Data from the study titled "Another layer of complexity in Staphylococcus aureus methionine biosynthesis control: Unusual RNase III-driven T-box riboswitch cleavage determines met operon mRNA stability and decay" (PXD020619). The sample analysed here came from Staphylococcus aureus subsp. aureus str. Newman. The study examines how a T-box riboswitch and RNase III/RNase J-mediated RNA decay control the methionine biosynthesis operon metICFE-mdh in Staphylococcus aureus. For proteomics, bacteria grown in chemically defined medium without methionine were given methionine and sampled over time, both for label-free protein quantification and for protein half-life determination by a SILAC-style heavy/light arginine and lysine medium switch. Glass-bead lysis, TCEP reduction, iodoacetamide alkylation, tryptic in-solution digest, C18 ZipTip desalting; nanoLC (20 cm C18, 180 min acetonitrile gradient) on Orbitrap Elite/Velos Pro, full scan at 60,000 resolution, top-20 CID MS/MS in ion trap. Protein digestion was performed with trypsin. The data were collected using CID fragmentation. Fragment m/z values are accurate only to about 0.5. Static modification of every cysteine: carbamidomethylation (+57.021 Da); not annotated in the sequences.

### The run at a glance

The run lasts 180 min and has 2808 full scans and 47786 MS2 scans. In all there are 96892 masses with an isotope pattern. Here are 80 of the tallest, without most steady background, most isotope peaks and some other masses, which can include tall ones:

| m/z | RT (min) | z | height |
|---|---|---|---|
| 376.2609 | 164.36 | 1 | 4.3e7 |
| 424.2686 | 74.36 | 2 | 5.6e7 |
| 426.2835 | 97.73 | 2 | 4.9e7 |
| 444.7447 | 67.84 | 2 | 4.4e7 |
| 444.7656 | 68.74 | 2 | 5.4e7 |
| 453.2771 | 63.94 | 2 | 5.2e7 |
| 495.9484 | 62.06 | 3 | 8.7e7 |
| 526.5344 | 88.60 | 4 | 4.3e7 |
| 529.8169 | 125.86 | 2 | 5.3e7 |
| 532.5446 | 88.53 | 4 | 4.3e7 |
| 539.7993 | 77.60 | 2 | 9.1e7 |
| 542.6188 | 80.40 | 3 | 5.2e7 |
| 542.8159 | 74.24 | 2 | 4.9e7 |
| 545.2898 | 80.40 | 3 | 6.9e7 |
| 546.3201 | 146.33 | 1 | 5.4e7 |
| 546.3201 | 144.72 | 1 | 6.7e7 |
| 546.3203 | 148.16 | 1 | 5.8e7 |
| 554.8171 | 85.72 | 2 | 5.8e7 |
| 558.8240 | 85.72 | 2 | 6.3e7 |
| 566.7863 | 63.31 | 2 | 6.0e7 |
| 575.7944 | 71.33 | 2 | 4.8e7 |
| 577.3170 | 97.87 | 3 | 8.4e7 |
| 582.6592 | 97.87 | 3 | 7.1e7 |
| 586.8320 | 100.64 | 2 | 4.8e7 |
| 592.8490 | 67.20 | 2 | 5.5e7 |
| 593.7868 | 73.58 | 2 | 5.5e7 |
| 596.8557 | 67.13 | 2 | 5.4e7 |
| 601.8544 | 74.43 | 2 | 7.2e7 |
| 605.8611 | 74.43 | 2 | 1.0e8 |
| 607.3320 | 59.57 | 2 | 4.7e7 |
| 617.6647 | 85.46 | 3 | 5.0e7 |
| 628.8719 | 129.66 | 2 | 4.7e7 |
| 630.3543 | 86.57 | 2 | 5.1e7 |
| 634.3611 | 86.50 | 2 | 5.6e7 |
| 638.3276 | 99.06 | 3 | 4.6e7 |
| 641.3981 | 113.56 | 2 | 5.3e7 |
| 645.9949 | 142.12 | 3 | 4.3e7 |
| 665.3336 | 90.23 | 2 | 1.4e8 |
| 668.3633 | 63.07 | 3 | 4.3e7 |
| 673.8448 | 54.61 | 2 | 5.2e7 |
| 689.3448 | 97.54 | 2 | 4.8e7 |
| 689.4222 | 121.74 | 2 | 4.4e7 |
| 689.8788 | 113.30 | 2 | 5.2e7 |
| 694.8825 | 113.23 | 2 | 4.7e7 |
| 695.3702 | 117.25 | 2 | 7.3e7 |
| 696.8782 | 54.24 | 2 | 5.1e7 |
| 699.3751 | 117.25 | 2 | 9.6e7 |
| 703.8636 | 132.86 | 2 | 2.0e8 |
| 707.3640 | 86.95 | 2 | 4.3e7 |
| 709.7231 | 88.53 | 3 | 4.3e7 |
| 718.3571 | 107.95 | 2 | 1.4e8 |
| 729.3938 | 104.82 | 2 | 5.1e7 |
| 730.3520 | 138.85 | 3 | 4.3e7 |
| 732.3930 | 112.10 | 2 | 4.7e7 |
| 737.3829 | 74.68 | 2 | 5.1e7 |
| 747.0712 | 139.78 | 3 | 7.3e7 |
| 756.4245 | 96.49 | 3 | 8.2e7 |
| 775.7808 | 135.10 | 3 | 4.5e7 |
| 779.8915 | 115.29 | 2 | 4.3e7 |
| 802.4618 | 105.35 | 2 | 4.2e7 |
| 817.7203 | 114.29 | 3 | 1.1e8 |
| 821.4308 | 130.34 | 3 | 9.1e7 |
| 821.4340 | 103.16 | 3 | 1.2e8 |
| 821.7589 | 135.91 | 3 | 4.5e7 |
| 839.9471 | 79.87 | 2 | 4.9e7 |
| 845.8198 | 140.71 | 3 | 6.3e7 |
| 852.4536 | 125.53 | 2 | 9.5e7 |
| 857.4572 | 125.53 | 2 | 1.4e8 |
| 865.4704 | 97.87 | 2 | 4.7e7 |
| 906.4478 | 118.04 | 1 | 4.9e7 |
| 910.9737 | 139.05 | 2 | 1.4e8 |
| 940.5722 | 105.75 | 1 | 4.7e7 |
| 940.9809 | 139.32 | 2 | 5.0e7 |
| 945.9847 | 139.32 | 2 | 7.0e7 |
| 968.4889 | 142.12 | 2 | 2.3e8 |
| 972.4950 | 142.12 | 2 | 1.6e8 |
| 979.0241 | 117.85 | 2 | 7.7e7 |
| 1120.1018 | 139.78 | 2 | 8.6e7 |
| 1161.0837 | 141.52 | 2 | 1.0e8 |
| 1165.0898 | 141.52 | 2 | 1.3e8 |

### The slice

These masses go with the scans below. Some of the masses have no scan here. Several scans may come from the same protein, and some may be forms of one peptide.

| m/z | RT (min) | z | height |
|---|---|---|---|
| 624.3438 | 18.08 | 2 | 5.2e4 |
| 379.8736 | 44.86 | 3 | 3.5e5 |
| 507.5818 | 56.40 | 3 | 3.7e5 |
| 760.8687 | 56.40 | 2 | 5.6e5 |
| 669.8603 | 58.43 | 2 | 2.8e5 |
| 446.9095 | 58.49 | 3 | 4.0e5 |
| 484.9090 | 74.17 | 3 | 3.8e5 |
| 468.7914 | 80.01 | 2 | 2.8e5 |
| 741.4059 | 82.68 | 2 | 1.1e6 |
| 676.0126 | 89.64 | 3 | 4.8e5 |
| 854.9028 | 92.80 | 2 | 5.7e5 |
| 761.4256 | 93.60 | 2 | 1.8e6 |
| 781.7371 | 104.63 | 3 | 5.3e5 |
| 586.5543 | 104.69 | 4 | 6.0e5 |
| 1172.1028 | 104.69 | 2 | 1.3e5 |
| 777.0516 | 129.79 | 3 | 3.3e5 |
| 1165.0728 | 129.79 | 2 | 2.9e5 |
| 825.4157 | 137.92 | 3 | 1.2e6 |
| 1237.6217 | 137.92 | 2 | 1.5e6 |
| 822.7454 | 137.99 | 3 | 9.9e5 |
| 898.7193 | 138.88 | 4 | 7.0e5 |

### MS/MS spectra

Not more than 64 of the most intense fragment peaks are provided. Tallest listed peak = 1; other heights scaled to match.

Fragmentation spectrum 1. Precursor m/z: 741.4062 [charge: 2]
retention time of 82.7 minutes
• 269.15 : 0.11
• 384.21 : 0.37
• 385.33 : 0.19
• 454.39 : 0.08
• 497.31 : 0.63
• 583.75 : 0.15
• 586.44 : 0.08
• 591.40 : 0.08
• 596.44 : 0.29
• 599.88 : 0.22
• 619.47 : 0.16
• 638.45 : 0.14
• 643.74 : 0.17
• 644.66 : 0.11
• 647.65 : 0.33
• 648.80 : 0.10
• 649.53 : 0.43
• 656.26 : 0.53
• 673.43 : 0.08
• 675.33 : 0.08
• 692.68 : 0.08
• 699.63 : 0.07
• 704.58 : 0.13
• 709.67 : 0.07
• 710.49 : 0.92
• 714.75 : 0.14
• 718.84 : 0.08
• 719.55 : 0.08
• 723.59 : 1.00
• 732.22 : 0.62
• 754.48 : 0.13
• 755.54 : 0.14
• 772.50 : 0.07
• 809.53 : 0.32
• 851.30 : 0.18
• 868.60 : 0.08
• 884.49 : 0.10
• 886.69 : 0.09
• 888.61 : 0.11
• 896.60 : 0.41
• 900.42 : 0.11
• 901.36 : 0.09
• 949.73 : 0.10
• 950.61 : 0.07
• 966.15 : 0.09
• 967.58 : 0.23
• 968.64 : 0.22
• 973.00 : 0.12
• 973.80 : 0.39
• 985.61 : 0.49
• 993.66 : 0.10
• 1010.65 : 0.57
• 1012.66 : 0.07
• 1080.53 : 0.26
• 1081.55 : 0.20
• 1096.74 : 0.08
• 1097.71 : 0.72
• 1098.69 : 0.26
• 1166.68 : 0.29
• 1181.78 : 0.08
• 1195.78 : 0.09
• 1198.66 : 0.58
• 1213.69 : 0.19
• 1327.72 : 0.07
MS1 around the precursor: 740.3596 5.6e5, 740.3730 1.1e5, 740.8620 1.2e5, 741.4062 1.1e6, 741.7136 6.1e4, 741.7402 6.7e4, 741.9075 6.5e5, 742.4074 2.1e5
Explained peaks:
m/z 269.15: y2 +NK(+8)
m/z 384.21: y3 +D
m/z 497.31: y4 +L
m/z 596.44: y5 +V
m/z 710.49: y6 +N
m/z 809.53: y7 +V
m/z 896.60: y8 +S
m/z 1010.65: y9 +N
m/z 1097.71: y10 +S
m/z 1198.66: y11 +T
m/z 599.88: y11^2
m/z 385.33: b4
m/z 586.44: b6 +SN
m/z 673.43: b7 +S
m/z 772.50: b8 +V
m/z 985.61: b10 +NV
m/z 1098.69: b11 +L
m/z 1213.69: b12 +D
m/z 1327.72: b13 +N
m/z 454.39: b5-H2O
m/z 754.48: b8-H2O
m/z 755.54: b8-NH3
m/z 868.60: b9-H2O
m/z 967.58: b10-H2O
m/z 1195.78: b12-H2O
m/z 732.22: precursor-H2O^2
Proposed sequence: GLLTSNSVNVLDNK(+8) (near certain)
Protein: Aldo/keto reductase family protein (NWMN_1408, A0A0H3K8Q3)

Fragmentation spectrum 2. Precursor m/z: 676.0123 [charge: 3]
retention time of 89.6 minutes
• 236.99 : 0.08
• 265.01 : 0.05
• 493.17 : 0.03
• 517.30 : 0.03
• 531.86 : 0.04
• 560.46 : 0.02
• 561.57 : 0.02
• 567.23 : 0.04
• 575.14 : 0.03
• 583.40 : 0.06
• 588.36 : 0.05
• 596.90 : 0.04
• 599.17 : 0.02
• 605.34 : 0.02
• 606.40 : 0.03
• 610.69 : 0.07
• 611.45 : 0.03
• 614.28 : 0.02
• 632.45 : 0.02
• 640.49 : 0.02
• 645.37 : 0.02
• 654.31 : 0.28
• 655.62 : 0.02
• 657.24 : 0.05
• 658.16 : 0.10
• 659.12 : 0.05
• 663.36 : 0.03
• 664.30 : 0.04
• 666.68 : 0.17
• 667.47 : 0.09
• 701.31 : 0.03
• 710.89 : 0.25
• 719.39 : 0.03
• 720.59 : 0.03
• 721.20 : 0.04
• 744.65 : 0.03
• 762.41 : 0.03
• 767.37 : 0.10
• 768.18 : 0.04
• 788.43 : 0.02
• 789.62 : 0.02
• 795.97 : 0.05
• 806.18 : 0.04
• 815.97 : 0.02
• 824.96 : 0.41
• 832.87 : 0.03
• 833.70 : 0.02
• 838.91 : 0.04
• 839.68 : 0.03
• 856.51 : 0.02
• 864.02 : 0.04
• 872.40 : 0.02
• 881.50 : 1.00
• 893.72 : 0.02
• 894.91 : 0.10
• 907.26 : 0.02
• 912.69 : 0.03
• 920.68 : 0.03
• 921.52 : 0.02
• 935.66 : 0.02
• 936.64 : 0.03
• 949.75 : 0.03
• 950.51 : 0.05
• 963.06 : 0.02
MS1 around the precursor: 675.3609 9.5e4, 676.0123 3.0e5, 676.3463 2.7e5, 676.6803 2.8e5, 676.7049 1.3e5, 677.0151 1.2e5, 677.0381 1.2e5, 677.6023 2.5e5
Explained peaks:
m/z 531.86: y10^2
m/z 654.31: y13^2 +SSA
m/z 710.89: y14^2 +L
m/z 767.37: y15^2 +L
m/z 824.96: y16^2 +D
m/z 881.50: y17^2 +I
m/z 963.06: y18^2 +Y
m/z 493.17: b4
m/z 606.40: b5 +L
m/z 719.39: b6 +L
m/z 788.43: b7-H2O
Proposed sequence: TYIDLLSSASSQNVGHAPR(+10) (near certain)
Protein: (S)-3-amino-2-methylpropionate transaminase (NWMN_2501, A0A0H3KF96)

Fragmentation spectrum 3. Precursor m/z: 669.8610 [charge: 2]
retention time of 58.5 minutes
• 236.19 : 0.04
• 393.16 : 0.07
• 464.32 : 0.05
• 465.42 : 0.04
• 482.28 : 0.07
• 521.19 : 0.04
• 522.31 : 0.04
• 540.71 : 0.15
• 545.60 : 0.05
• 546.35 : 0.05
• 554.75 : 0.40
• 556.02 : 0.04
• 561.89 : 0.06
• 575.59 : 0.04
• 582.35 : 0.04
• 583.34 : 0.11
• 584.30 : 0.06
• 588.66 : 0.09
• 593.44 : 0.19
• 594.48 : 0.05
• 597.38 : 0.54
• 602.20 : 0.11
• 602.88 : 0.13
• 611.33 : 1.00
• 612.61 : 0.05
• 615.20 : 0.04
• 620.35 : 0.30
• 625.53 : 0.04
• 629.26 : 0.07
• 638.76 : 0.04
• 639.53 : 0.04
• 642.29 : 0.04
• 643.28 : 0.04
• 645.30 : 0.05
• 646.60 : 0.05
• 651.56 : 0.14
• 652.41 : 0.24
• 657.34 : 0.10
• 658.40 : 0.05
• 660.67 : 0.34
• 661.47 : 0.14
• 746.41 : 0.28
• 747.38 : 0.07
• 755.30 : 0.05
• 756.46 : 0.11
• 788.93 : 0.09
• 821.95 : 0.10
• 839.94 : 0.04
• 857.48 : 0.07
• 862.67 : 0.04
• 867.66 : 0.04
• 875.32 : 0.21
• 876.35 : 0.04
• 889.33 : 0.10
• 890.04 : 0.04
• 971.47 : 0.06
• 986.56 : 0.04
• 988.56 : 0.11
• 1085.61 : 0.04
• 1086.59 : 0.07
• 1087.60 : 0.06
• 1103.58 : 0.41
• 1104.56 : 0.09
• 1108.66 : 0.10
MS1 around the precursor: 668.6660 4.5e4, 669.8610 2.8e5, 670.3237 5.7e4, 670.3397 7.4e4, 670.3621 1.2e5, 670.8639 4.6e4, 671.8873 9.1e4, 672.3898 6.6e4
Explained peaks:
m/z 482.28: y4
m/z 583.34: y5 +T
m/z 746.41: y6 +Y
m/z 875.32: y7 +E
m/z 988.56: y8 +L
m/z 1103.58: y9 +D
m/z 620.35: y10^2 +K(+8)
m/z 236.19: b2 +VK(+8)
m/z 593.44: b5 +DLE
m/z 756.46: b6 +Y
m/z 1108.66: b9 +TNH
m/z 554.75: b9^2
m/z 1085.61: y9-H2O
m/z 1086.59: y9-NH3
m/z 611.33: b10^2 or y10-H2O^2
m/z 660.67: precursor-H2O^2
m/z 594.48: b5 13C
m/z 747.38: y6 13C
m/z 876.35: y7 13C
m/z 1087.60: y9-NH3 13C
m/z 1104.56: y9 13C
Proposed sequence: VK(+8)DLEYTNHLV (near certain)
Protein: Aldo/keto reductase family protein (NWMN_1408, A0A0H3K8Q3)

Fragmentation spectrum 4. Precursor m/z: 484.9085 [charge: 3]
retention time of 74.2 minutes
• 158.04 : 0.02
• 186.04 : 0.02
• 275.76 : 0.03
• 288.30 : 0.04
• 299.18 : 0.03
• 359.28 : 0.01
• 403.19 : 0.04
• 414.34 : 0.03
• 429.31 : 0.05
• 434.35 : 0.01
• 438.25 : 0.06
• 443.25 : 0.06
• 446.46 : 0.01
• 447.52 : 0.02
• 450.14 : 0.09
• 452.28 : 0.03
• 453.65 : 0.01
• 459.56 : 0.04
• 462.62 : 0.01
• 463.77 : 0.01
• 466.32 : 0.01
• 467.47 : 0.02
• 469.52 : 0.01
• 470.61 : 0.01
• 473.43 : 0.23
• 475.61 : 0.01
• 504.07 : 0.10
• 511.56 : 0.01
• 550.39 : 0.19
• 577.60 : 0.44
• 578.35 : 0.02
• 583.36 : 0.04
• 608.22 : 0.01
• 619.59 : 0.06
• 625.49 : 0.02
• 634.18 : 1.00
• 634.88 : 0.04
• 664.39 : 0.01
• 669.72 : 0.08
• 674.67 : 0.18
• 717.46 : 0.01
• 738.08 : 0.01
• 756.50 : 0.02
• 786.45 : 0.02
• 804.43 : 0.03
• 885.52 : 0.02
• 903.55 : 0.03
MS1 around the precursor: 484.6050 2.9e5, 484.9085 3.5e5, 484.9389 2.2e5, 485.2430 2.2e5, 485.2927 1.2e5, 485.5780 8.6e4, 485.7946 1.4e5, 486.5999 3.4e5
Explained peaks:
m/z 288.30: y2 +IR
m/z 550.39: y4 +FD
m/z 275.76: y4^2
m/z 414.34: b3 +YIH
m/z 804.43: b7
m/z 903.55: b8 +V
m/z 452.28: b8^2
m/z 583.36: b10^2 +FD
m/z 443.25: b8-H2O^2
m/z 473.43: a4
Proposed sequence: YIHSTDSVFDIR (very likely)
Protein: Glutamyl-aminopeptidase (NWMN_1638, A0A0H3KH34)

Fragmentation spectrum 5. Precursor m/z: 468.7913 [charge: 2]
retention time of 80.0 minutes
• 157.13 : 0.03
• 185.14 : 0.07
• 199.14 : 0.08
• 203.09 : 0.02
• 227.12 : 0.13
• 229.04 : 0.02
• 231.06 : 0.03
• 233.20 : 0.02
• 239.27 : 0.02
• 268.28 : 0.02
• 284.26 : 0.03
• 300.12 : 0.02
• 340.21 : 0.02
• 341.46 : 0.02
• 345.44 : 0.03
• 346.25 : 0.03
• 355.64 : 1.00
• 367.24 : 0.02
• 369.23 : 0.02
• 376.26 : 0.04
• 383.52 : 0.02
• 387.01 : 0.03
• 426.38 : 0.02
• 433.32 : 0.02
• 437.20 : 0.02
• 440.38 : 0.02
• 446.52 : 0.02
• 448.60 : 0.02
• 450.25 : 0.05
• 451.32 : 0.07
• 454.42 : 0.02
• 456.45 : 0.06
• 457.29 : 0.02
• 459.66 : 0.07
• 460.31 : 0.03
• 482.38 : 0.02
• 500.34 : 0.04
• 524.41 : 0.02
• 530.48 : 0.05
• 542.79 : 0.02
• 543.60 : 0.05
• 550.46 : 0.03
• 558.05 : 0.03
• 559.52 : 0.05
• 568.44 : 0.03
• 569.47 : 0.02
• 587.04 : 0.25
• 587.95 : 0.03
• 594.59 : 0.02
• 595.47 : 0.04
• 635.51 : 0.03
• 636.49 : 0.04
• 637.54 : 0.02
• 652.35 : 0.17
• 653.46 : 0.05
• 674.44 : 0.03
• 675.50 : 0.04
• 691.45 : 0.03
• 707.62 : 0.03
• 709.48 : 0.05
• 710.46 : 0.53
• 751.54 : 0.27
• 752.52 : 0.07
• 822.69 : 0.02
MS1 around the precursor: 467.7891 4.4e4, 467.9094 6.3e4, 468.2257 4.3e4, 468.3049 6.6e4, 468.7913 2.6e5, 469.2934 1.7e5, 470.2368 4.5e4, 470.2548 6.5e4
Explained peaks:
m/z 185.14: y1 +R(+10)
m/z 300.12: y2 +D
m/z 500.34: y4 +LS
m/z 710.46: y6 +PI
m/z 355.64: y6^2
m/z 227.12: b2 +IL
m/z 550.46: b5 +PIL
m/z 752.52: b7 +SD
m/z 369.23: y3-H2O
m/z 482.38: y4-H2O
m/z 595.47: y5-H2O
m/z 199.14: a2
Proposed sequence: ILPILSDR(+10) (near certain)
Protein: RNA polymerase sigma factor (sigB, A0A0H3K9K0)

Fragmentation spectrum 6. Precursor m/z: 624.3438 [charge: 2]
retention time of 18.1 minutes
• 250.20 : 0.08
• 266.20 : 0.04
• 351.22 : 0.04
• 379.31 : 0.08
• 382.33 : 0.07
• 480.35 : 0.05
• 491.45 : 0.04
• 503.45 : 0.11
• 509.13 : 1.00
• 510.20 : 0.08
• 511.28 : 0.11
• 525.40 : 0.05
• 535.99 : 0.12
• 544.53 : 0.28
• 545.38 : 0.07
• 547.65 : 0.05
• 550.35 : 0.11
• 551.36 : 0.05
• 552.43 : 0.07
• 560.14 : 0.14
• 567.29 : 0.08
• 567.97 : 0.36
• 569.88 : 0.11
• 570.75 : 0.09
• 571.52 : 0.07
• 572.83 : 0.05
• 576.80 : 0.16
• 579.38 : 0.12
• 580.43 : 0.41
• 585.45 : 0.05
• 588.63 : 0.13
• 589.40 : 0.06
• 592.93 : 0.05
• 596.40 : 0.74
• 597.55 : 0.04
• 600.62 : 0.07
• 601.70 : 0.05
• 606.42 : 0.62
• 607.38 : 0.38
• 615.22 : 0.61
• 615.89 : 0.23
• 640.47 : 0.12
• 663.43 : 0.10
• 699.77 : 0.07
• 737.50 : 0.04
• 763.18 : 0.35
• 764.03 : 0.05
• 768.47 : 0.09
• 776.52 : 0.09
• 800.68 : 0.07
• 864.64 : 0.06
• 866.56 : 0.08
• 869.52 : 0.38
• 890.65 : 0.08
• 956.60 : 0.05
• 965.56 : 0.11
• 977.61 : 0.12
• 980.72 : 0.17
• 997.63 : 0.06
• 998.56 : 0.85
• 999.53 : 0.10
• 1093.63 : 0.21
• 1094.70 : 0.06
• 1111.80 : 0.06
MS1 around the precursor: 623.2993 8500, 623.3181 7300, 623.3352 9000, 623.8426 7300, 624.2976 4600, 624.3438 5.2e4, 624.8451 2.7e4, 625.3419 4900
Explained peaks:
m/z 382.33: y3 +VQK(+8)
m/z 511.28: y4 +E
m/z 640.47: y5 +E
m/z 768.47: y6 +Q
m/z 869.52: y7 +T
m/z 998.56: y8 +E
m/z 567.97: y9^2 +K(+8)
m/z 250.20: b2 +LK(+8)
m/z 379.31: b3 +E
m/z 480.35: b4 +T
m/z 737.50: b6 +QE
m/z 866.56: b7 +E
m/z 965.56: b8 +V
m/z 1093.63: b9 +Q
m/z 266.20: y2-NH3
m/z 351.22: a3
m/z 615.22: precursor-H2O^2
m/z 999.53: y8 13C
m/z 1094.70: b9 13C
Proposed sequence: LK(+8)ETQEEVQK(+8) (near certain)
Protein: ATP synthase subunit b (atpF, A6QIV1)

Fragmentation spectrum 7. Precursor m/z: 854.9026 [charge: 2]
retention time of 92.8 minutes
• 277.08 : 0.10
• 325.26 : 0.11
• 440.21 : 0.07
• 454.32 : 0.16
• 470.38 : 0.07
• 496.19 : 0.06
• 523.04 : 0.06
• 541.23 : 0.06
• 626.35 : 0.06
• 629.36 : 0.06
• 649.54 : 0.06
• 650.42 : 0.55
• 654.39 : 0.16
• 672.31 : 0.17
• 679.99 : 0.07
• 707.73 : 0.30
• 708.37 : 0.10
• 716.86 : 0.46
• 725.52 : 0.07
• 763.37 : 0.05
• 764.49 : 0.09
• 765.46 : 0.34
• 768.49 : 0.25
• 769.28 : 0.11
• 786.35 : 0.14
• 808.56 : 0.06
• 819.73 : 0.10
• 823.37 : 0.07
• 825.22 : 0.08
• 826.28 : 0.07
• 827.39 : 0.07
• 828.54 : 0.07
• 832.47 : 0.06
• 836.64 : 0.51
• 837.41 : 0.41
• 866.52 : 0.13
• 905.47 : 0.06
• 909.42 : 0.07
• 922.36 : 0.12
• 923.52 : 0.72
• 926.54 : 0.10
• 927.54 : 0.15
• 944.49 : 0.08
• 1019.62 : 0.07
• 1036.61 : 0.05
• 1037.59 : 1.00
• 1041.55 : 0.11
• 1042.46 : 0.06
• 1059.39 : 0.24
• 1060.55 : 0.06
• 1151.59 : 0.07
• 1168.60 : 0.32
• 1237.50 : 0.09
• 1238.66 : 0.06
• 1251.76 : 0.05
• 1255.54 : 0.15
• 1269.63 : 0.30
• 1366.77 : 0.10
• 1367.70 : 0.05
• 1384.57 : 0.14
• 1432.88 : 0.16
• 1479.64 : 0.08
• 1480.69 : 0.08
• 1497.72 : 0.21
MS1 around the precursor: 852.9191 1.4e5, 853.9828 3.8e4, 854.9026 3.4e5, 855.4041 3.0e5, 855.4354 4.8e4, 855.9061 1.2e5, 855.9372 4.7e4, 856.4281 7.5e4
Explained peaks:
m/z 325.26: y3 +LGK(+8)
m/z 454.32: y4 +E
m/z 650.42: y6 +PV
m/z 765.46: y7 +D
m/z 866.52: y8 +T
m/z 923.52: y9 +G
m/z 1037.59: y10 +N
m/z 1168.60: y11 +M
m/z 1269.63: y12 +T
m/z 1432.88: y13 +Y
m/z 716.86: y13^2
m/z 277.08: b2 +FE
m/z 440.21: b3 +Y
m/z 541.23: b4 +T
m/z 672.31: b5 +M
m/z 786.35: b6 +N
m/z 944.49: b8 +GT
m/z 1059.39: b9 +D
m/z 1255.54: b11 +PV
m/z 1384.57: b12 +E
m/z 1497.72: b13 +L
m/z 905.47: y9-H2O
m/z 1019.62: y10-H2O
m/z 1151.59: y11-NH3
m/z 1251.76: y12-H2O
m/z 626.35: y12-H2O^2
m/z 654.39: b5-H2O
m/z 825.22: b7-H2O
m/z 926.54: b8-H2O
m/z 1041.55: b9-H2O
m/z 1237.50: b11-H2O
m/z 1479.64: b13-H2O
m/z 1060.55: b9 13C
Proposed sequence: FEYTMNGTDPVELGK(+8) (near certain)
Protein: Porphobilinogen deaminase (hemC, A6QHK4)

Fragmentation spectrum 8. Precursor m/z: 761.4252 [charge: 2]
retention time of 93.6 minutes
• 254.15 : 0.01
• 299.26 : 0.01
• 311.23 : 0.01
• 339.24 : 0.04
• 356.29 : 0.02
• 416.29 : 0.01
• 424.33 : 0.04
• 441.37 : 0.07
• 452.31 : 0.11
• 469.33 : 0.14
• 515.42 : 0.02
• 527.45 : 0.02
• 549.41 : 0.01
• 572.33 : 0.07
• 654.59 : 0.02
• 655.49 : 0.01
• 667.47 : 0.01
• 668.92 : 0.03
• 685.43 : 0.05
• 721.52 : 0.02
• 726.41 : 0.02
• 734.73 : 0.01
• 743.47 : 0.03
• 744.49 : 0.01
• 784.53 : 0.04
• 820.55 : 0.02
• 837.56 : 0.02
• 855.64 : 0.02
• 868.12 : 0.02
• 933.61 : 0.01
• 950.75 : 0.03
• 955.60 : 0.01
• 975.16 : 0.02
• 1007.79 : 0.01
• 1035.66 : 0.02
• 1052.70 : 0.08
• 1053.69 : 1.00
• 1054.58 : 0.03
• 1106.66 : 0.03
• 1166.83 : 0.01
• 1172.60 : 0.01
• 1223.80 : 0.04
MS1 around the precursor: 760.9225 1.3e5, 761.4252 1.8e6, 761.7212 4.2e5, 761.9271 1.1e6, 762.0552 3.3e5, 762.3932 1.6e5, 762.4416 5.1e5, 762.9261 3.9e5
Explained peaks:
m/z 416.29: y3 +CAR(+10)
m/z 515.42: y4 +V
m/z 572.33: y5 +G
m/z 685.43: y6 +I
m/z 784.53: y7 +V
m/z 1053.69: y10 +PTA
m/z 527.45: y10^2
m/z 1223.80: y12 +GI
m/z 668.92: y13^2 +I
m/z 299.26: b3 +ANI
m/z 356.29: b4 +G
m/z 469.33: b5 +I
m/z 950.75: b10
m/z 1106.66: b12 +GV
m/z 339.24: b4-NH3
m/z 452.31: b5-NH3
m/z 549.41: b6-NH3
m/z 441.37: a5
m/z 1054.58: y10 13C
Proposed sequence: ANIGIPTAVIGVCAR(+10) (near certain)
Protein: Glutamyl-aminopeptidase (NWMN_1638, A0A0H3KH34)

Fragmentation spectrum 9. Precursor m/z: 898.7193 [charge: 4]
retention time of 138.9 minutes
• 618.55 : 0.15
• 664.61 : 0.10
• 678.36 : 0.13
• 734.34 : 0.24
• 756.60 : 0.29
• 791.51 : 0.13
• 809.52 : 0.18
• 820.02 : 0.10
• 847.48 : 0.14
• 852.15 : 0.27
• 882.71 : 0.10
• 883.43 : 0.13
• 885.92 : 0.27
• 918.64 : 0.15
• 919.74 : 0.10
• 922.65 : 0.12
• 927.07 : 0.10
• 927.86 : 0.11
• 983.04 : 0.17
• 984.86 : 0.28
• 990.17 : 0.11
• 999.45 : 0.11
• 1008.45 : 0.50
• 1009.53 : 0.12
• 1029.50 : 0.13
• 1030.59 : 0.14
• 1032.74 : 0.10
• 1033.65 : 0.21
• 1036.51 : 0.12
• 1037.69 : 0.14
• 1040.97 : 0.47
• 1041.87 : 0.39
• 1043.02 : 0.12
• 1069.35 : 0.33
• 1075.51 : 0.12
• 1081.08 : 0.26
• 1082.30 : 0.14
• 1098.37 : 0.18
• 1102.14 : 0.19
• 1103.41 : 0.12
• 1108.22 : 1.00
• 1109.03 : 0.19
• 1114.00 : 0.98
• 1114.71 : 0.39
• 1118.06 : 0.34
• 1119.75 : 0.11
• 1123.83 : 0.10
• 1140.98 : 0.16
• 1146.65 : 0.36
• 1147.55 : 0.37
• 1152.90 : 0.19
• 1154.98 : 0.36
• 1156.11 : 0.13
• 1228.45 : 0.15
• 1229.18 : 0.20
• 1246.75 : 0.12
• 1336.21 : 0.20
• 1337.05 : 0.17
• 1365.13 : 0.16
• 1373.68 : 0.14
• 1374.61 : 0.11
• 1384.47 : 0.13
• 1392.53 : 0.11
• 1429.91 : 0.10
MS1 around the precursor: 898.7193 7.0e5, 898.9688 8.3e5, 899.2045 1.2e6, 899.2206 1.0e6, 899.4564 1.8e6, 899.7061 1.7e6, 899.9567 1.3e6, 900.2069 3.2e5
Explained peaks:
m/z 734.34: y6
m/z 847.48: y7 +I
m/z 918.64: y8 +A
m/z 1033.65: y9 +D
m/z 1146.65: y10 +L
m/z 927.07: y16^2
m/z 984.86: y17^2 +D
m/z 1040.97: y18^2 +I
m/z 1154.98: y20^2 +NL
m/z 1228.45: y21^2 +F
m/z 1392.53: y24^2 +ISQ
m/z 809.52: b7
m/z 922.65: b8 +I
m/z 756.60: b13^2
m/z 927.86: b16^2 +IDN
m/z 1123.83: b19^2 +R(+10)PE
m/z 1429.91: b25^2
m/z 1114.00: b29^3
m/z 678.36: b6-H2O
m/z 791.51: b7-H2O
m/z 1114.71: b19-H2O^2
m/z 919.74: y8 13C
Proposed sequence: HSQIETIISQFNLIDNR(+10)PESLLDAIHNNDVK(+8) (near certain)
Protein: Aldo/keto reductase family protein (NWMN_1408, A0A0H3K8Q3)

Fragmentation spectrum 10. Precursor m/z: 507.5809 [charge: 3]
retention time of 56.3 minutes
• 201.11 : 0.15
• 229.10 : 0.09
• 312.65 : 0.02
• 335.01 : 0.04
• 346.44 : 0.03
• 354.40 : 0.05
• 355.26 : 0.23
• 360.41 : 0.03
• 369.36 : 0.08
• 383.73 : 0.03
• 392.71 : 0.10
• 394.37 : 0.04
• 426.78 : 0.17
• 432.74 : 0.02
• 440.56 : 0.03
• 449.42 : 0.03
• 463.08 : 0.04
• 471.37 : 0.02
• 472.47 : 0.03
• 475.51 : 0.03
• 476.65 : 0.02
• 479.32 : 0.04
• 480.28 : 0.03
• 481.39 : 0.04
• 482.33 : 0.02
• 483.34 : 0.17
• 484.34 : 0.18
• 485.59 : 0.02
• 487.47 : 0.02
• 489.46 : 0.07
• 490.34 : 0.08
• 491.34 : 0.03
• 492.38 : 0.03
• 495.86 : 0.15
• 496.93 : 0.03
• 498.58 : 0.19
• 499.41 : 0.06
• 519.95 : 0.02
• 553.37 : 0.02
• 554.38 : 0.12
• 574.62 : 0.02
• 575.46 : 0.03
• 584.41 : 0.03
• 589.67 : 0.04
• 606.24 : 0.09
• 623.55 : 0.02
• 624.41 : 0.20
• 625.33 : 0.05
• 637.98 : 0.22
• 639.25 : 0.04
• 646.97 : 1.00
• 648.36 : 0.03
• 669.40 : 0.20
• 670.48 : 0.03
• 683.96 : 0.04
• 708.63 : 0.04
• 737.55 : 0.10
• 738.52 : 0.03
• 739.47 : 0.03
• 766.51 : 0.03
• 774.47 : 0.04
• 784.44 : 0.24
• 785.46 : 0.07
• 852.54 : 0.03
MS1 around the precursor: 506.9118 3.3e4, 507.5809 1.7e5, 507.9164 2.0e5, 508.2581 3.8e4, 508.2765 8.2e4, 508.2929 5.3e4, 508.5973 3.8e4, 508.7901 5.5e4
Explained peaks:
m/z 354.40: y3 +QAK(+8)
m/z 483.34: y4 +E
m/z 554.38: y5 +A
m/z 669.40: y6 +D
m/z 784.44: y7 +D
m/z 392.71: y7^2
m/z 449.42: y8^2 +I
m/z 646.97: y11^2 +NR(+10)D
m/z 229.10: b2 +DI
m/z 624.41: b5 +NR(+10)D
m/z 737.55: b6 +I
m/z 369.36: b6^2
m/z 852.54: b7 +D
m/z 426.78: b7^2
m/z 484.34: b8^2 +D
m/z 584.41: b10^2 +AE
m/z 648.36: b11^2 +Q
m/z 683.96: b12^2 +A
m/z 637.98: y11-H2O^2
m/z 201.11: a2
m/z 625.33: b5 13C
m/z 670.48: y6 13C
m/z 738.52: b6 13C
m/z 785.46: y7 13C
Proposed sequence: DINR(+10)DIDDAEQAK(+8) (near certain)
Protein: ATP synthase subunit b (atpF, A6QIV1)

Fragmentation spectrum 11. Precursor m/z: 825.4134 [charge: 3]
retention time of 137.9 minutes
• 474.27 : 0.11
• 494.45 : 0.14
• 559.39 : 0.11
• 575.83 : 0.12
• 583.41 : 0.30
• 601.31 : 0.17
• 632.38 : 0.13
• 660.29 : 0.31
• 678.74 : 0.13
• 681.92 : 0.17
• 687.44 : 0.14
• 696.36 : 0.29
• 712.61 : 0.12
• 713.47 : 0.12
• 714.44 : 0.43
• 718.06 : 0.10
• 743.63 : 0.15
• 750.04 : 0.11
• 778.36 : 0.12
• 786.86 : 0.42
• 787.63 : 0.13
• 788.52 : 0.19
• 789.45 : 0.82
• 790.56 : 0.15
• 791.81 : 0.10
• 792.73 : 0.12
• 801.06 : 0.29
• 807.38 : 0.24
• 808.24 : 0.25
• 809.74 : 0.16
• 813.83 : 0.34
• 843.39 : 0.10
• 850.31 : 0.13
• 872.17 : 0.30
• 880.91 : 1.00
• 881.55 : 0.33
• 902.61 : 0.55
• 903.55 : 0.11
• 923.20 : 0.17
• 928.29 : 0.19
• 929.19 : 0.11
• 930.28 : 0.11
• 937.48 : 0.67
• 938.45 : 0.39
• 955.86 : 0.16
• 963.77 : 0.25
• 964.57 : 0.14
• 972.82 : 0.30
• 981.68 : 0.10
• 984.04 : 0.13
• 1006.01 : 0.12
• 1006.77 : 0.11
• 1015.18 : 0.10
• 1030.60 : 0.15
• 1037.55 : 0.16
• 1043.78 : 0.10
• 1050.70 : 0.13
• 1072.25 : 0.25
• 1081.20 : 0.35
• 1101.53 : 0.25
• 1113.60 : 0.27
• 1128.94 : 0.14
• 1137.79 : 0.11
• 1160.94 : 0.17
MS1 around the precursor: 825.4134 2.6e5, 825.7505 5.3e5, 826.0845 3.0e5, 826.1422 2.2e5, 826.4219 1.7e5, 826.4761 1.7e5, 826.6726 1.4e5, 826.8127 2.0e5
Explained peaks:
m/z 559.39: y4
m/z 660.29: y5 +T
m/z 789.45: y6 +E
m/z 902.61: y7 +I
m/z 1030.60: y8 +Q
m/z 687.44: y11^2 +DNN
m/z 801.06: y13^2 +NL
m/z 880.91: y14^2 +C
m/z 937.48: y15^2 +I
m/z 1037.55: y17^2 +EA
m/z 1081.20: y18^2 +S
m/z 1137.79: y19^2 +L
m/z 601.31: b6
m/z 714.44: b7 +I
m/z 1101.53: b10 +CNL
m/z 786.86: b14^2
m/z 843.39: b15^2 +I
m/z 1015.18: b18^2 +ETL
m/z 583.41: b6-H2O
m/z 790.56: y6 13C
m/z 903.55: y7 13C
Proposed sequence: SLLSEAICNLDNNQIETLQYK(+8) (near certain)
Protein: Glutamyl-aminopeptidase (NWMN_1638, A0A0H3KH34)

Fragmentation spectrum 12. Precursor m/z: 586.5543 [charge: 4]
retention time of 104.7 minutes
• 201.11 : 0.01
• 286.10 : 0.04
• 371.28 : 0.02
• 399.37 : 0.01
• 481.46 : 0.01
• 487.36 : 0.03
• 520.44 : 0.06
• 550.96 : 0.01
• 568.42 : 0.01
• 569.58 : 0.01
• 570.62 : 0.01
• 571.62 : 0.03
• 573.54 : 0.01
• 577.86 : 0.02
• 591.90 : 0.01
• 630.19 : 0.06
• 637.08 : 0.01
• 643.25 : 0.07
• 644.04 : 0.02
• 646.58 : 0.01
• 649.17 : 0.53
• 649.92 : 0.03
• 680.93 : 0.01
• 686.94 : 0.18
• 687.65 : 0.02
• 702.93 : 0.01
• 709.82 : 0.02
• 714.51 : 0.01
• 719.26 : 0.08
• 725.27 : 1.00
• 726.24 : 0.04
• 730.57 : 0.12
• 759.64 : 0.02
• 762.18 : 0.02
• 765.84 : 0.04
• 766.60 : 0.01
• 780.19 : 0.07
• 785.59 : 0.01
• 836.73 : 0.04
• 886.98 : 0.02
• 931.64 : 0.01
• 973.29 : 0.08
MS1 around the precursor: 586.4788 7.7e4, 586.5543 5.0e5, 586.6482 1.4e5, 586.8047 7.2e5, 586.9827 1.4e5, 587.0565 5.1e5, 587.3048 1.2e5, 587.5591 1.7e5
Explained peaks:
m/z 730.57: y12^2
m/z 487.36: y12^3
m/z 780.19: y13^2 +V
m/z 836.73: y14^2 +I
m/z 630.19: y16^3 +DT
m/z 973.29: y17^2 +G
m/z 649.17: y17^3
m/z 686.94: y18^3 +I
m/z 725.27: y19^3 +D
m/z 286.10: b3 +GID
m/z 719.26: y19-H2O^3
m/z 649.92: b13-H2O^2
m/z 371.28: a4
Proposed sequence: GIDIGDTIVPHTPFTQLSEHR(+10) (very likely)
Protein: Glutamyl-aminopeptidase (NWMN_1638, A0A0H3KH34)

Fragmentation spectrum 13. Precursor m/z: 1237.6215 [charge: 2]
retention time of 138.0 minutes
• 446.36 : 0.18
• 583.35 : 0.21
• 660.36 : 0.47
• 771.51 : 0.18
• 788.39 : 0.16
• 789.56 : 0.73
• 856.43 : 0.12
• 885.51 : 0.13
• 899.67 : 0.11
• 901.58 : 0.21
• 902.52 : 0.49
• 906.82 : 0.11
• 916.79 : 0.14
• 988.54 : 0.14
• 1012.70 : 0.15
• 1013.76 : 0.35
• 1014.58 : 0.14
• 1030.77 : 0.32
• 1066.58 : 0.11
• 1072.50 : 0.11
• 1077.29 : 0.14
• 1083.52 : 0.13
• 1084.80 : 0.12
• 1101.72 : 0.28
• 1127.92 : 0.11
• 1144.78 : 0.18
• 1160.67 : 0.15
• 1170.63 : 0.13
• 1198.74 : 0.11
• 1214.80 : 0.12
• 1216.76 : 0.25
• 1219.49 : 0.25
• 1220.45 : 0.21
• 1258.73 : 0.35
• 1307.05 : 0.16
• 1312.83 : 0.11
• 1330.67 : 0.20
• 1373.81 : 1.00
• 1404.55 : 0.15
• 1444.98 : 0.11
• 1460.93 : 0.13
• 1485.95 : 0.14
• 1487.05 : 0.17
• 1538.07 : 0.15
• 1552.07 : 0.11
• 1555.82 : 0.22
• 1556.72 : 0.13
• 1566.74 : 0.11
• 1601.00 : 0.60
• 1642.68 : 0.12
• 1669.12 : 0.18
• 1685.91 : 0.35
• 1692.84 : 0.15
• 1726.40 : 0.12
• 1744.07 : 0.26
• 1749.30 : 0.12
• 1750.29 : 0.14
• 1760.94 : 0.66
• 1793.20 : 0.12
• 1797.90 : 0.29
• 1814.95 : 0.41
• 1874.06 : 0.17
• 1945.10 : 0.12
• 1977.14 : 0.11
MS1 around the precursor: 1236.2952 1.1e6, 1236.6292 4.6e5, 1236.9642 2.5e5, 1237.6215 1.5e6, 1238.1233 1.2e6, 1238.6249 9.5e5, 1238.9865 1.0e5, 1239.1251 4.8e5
Same neutral mass as scan 11, in a different charge state and at about the same time. Recurring here: scan 11's b10, y5, y6, y7 and y8.
Explained peaks:
m/z 446.36: y3 +QYK(+8)
m/z 660.36: y5 +TL
m/z 789.56: y6 +E
m/z 902.52: y7 +I
m/z 1030.77: y8 +Q
m/z 1144.78: y9 +N
m/z 1258.73: y10 +N
m/z 1373.81: y11 +D
m/z 1487.05: y12 +L
m/z 1601.00: y13 +N
m/z 1760.94: y14 +C
m/z 1874.06: y15 +I
m/z 1945.10: y16 +A
m/z 988.54: b9
m/z 1101.72: b10 +L
m/z 1216.76: b11 +D
m/z 1330.67: b12 +N
m/z 1444.98: b13 +N
m/z 1685.91: b15 +QI
m/z 1814.95: b16 +E
m/z 771.51: y6-H2O
m/z 885.51: y7-NH3
m/z 1012.70: y8-H2O
m/z 583.35: b6-H2O
m/z 856.43: b8-H2O
m/z 1083.52: b10-H2O
m/z 1198.74: b11-H2O
m/z 1312.83: b12-H2O
m/z 1555.82: b14-NH3
m/z 1797.90: b16-NH3
m/z 1556.72: b14-NH3 13C
Proposed sequence: SLLSEAICNLDNNQIETLQYK(+8) (near certain)
Protein: Glutamyl-aminopeptidase (NWMN_1638, A0A0H3KH34)

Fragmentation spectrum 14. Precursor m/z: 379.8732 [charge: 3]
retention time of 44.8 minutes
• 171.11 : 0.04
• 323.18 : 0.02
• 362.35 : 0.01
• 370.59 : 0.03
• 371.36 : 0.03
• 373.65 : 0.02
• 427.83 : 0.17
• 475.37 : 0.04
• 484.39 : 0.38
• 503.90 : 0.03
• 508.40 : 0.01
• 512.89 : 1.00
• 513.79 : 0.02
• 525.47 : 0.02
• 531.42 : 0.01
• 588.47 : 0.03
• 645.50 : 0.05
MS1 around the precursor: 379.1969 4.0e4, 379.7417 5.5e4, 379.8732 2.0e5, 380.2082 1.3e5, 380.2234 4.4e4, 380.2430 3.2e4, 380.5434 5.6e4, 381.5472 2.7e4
Explained peaks:
m/z 427.83: y7^2
m/z 484.39: y8^2 +L
m/z 512.89: y9^2 +G
m/z 171.11: b2 +IG
m/z 475.37: y8-H2O^2
m/z 503.90: y9-H2O^2
Proposed sequence: IGLSQMHVSR(+10) (near certain)
Protein: RNA polymerase sigma factor (sigB, A0A0H3K9K0)

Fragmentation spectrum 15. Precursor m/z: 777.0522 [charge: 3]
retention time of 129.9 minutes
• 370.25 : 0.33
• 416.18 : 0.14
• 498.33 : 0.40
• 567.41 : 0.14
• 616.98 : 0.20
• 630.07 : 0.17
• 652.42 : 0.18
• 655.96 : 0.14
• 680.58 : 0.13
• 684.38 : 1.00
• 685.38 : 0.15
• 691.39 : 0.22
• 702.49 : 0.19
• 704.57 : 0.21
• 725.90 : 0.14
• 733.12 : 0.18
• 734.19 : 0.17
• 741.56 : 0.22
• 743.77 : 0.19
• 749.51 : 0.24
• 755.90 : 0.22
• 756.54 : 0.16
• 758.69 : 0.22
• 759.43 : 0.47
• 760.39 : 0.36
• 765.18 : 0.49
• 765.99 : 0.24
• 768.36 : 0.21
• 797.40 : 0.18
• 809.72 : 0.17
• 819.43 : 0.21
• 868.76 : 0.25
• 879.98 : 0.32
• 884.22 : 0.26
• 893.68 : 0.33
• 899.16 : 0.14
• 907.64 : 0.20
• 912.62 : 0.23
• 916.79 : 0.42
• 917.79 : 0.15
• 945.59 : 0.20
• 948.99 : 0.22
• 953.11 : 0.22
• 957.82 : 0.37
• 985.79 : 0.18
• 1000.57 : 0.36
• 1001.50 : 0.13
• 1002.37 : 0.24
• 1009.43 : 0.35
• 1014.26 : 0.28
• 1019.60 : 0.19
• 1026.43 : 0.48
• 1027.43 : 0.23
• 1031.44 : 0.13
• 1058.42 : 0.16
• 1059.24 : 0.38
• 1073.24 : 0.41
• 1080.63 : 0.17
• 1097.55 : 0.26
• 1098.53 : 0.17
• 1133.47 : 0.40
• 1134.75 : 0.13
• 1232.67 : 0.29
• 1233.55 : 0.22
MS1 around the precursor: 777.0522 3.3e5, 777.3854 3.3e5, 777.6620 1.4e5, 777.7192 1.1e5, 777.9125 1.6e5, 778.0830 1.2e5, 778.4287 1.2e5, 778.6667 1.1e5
Explained peaks:
m/z 370.25: y3 +GQR(+10)
m/z 498.33: y4 +Q
m/z 684.38: y5 +W
m/z 797.40: y6 +I
m/z 912.62: y7 +D
m/z 1026.43: y8 +N
m/z 1097.55: y9 +A
m/z 655.96: y12^2 +GGV
m/z 893.68: y16^2
m/z 957.82: y17^2 +Q
m/z 1014.26: y18^2 +I
m/z 416.18: b4
m/z 691.39: b6 +QF
m/z 1019.60: b9 +TNL
m/z 1133.47: b11 +GG
m/z 567.41: b11^2
m/z 1232.67: b12 +V
m/z 616.98: b12^2
m/z 652.42: b13^2 +A
m/z 916.79: b17^2
m/z 1009.43: b19^2 +QG
m/z 1073.24: b20^2 +Q
m/z 907.64: b17-H2O^2
m/z 685.38: y5 13C
m/z 1027.43: y8 13C
m/z 1098.53: y9 13C
m/z 1233.55: b12 13C
Proposed sequence: NGMIQFTNLGGVANDIWQGQR(+10) (near certain)
Protein: Glutamyl-aminopeptidase (NWMN_1638, A0A0H3KH34)

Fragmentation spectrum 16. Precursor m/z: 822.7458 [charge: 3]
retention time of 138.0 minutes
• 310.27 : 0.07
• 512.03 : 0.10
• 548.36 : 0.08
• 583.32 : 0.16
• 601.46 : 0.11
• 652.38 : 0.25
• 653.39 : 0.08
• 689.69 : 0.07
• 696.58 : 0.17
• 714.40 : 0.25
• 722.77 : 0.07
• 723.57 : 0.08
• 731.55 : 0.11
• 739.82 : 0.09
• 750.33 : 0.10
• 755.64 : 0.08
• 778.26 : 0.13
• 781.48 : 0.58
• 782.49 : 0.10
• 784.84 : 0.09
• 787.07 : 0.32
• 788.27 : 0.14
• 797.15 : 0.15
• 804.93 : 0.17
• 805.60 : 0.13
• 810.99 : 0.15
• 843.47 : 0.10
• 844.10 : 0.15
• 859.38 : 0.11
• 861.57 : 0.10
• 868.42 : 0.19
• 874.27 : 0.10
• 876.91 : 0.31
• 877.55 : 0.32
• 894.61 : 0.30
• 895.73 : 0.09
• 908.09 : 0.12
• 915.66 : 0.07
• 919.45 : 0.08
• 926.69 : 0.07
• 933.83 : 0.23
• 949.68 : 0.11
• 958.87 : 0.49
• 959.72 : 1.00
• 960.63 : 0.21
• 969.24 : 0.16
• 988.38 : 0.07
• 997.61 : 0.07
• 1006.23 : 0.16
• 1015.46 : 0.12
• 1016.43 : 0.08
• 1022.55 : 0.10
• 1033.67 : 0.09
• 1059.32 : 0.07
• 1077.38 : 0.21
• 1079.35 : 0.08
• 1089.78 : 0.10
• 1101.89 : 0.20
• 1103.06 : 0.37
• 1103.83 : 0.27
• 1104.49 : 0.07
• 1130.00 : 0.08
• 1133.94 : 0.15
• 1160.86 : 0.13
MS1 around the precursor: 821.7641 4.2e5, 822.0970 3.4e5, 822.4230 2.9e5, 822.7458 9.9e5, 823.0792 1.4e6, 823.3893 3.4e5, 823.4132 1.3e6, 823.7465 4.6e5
Compared with scan 11, the neutral mass is about 8.00 Da lighter. Shared peaks include scan 11's b6, b7, b14^2 and b15^2. Shifted by that mass, divided by the ion's charge: that scan's y5 to 652.38, y6 to 781.48, y7 to 894.61, y8 to 1022.55, y13^2 to 797.15.
Explained peaks:
m/z 310.27: y2 +YK
m/z 652.38: y5 +TLQ
m/z 781.48: y6 +E
m/z 894.61: y7 +I
m/z 1022.55: y8 +Q
m/z 512.03: y8^2
m/z 739.82: y12^2
m/z 797.15: y13^2 +N
m/z 876.91: y14^2 +C
m/z 933.83: y15^2 +I
m/z 969.24: y16^2 +A
m/z 1033.67: y17^2 +E
m/z 1077.38: y18^2 +S
m/z 1133.94: y19^2 +L
m/z 601.46: b6
m/z 714.40: b7 +I
m/z 988.38: b9 +CN
m/z 722.77: b13^2
m/z 787.07: b14^2 +Q
m/z 843.47: b15^2 +I
m/z 908.09: b16^2 +E
m/z 958.87: b17^2 +T
m/z 1079.35: b19^2 +LQ
m/z 1160.86: b20^2 +Y
m/z 583.32: b6-H2O
m/z 949.68: b17-H2O^2
m/z 1006.23: b18-H2O^2
m/z 653.39: y5 13C
m/z 782.49: y6 13C
m/z 895.73: y7 13C
Proposed sequence: SLLSEAICNLDNNQIETLQYK (near certain)
Protein: Glutamyl-aminopeptidase (NWMN_1638, A0A0H3KH34)

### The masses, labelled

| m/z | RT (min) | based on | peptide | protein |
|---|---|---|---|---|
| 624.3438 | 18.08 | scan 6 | LK(+8)ETQEEVQK(+8) | atpF |
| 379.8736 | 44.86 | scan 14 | IGLSQMHVSR(+10) | sigB |
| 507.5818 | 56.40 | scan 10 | DINR(+10)DIDDAEQAK(+8) | atpF |
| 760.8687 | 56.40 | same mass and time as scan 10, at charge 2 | DINR(+10)DIDDAEQAK(+8) | atpF |
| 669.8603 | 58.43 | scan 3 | VK(+8)DLEYTNHLV | Aldo/keto reductase family protein (A0A0H3K8Q3) |
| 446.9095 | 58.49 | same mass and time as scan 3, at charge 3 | VK(+8)DLEYTNHLV | Aldo/keto reductase family protein (A0A0H3K8Q3) |
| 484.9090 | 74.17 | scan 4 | YIHSTDSVFDIR | Glutamyl-aminopeptidase (A0A0H3KH34) |
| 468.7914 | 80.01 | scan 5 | ILPILSDR(+10) | sigB |
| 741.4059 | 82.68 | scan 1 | GLLTSNSVNVLDNK(+8) | Aldo/keto reductase family protein (A0A0H3K8Q3) |
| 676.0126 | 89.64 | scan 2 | TYIDLLSSASSQNVGHAPR(+10) | (S)-3-amino-2-methylpropionate transaminase (A0A0H3KF96) |
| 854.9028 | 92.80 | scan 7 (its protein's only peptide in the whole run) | FEYTMNGTDPVELGK(+8) | hemC (rests on one peptide) |
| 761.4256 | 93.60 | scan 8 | ANIGIPTAVIGVCAR(+10) | Glutamyl-aminopeptidase (A0A0H3KH34) |
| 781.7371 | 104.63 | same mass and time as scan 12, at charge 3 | GIDIGDTIVPHTPFTQLSEHR(+10) | Glutamyl-aminopeptidase (A0A0H3KH34) |
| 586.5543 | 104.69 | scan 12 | GIDIGDTIVPHTPFTQLSEHR(+10) | Glutamyl-aminopeptidase (A0A0H3KH34) |
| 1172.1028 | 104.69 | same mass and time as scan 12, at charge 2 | GIDIGDTIVPHTPFTQLSEHR(+10) | Glutamyl-aminopeptidase (A0A0H3KH34) |
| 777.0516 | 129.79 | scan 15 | NGMIQFTNLGGVANDIWQGQR(+10) | Glutamyl-aminopeptidase (A0A0H3KH34) |
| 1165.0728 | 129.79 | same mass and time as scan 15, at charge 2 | NGMIQFTNLGGVANDIWQGQR(+10) | Glutamyl-aminopeptidase (A0A0H3KH34) |
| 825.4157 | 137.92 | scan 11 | SLLSEAICNLDNNQIETLQYK(+8) | Glutamyl-aminopeptidase (A0A0H3KH34) |
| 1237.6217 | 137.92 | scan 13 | SLLSEAICNLDNNQIETLQYK(+8) | Glutamyl-aminopeptidase (A0A0H3KH34) |
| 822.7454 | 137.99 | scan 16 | SLLSEAICNLDNNQIETLQYK | Glutamyl-aminopeptidase (A0A0H3KH34) |
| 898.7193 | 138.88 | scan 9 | HSQIETIISQFNLIDNR(+10)PESLLDAIHNNDVK(+8) | Aldo/keto reductase family protein (A0A0H3K8Q3) |

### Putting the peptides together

- Scans 1, 3 and 9: 3 peptides of Aldo/keto reductase family protein (NWMN_1408, A0A0H3K8Q3). These scans cover residues 162-192, 202-215 and 292-302 of its 302 residues.
- Scans 4, 8, 11, 12, 13, 15 and 16: 5 peptides of Glutamyl-aminopeptidase (NWMN_1638, A0A0H3KH34). These scans cover residues 84-104, 155-175, 305-331 and 338-358 of its 358 residues.
- Scans 5 and 14: 2 peptides of RNA polymerase sigma factor (sigB, A0A0H3K9K0). These scans cover residues 203-210 and 232-241 of its 256 residues.
- Scans 6 and 10: 2 peptides of ATP synthase subunit b (atpF, A6QIV1). These scans cover residues 53-65 and 79-88 of its 173 residues.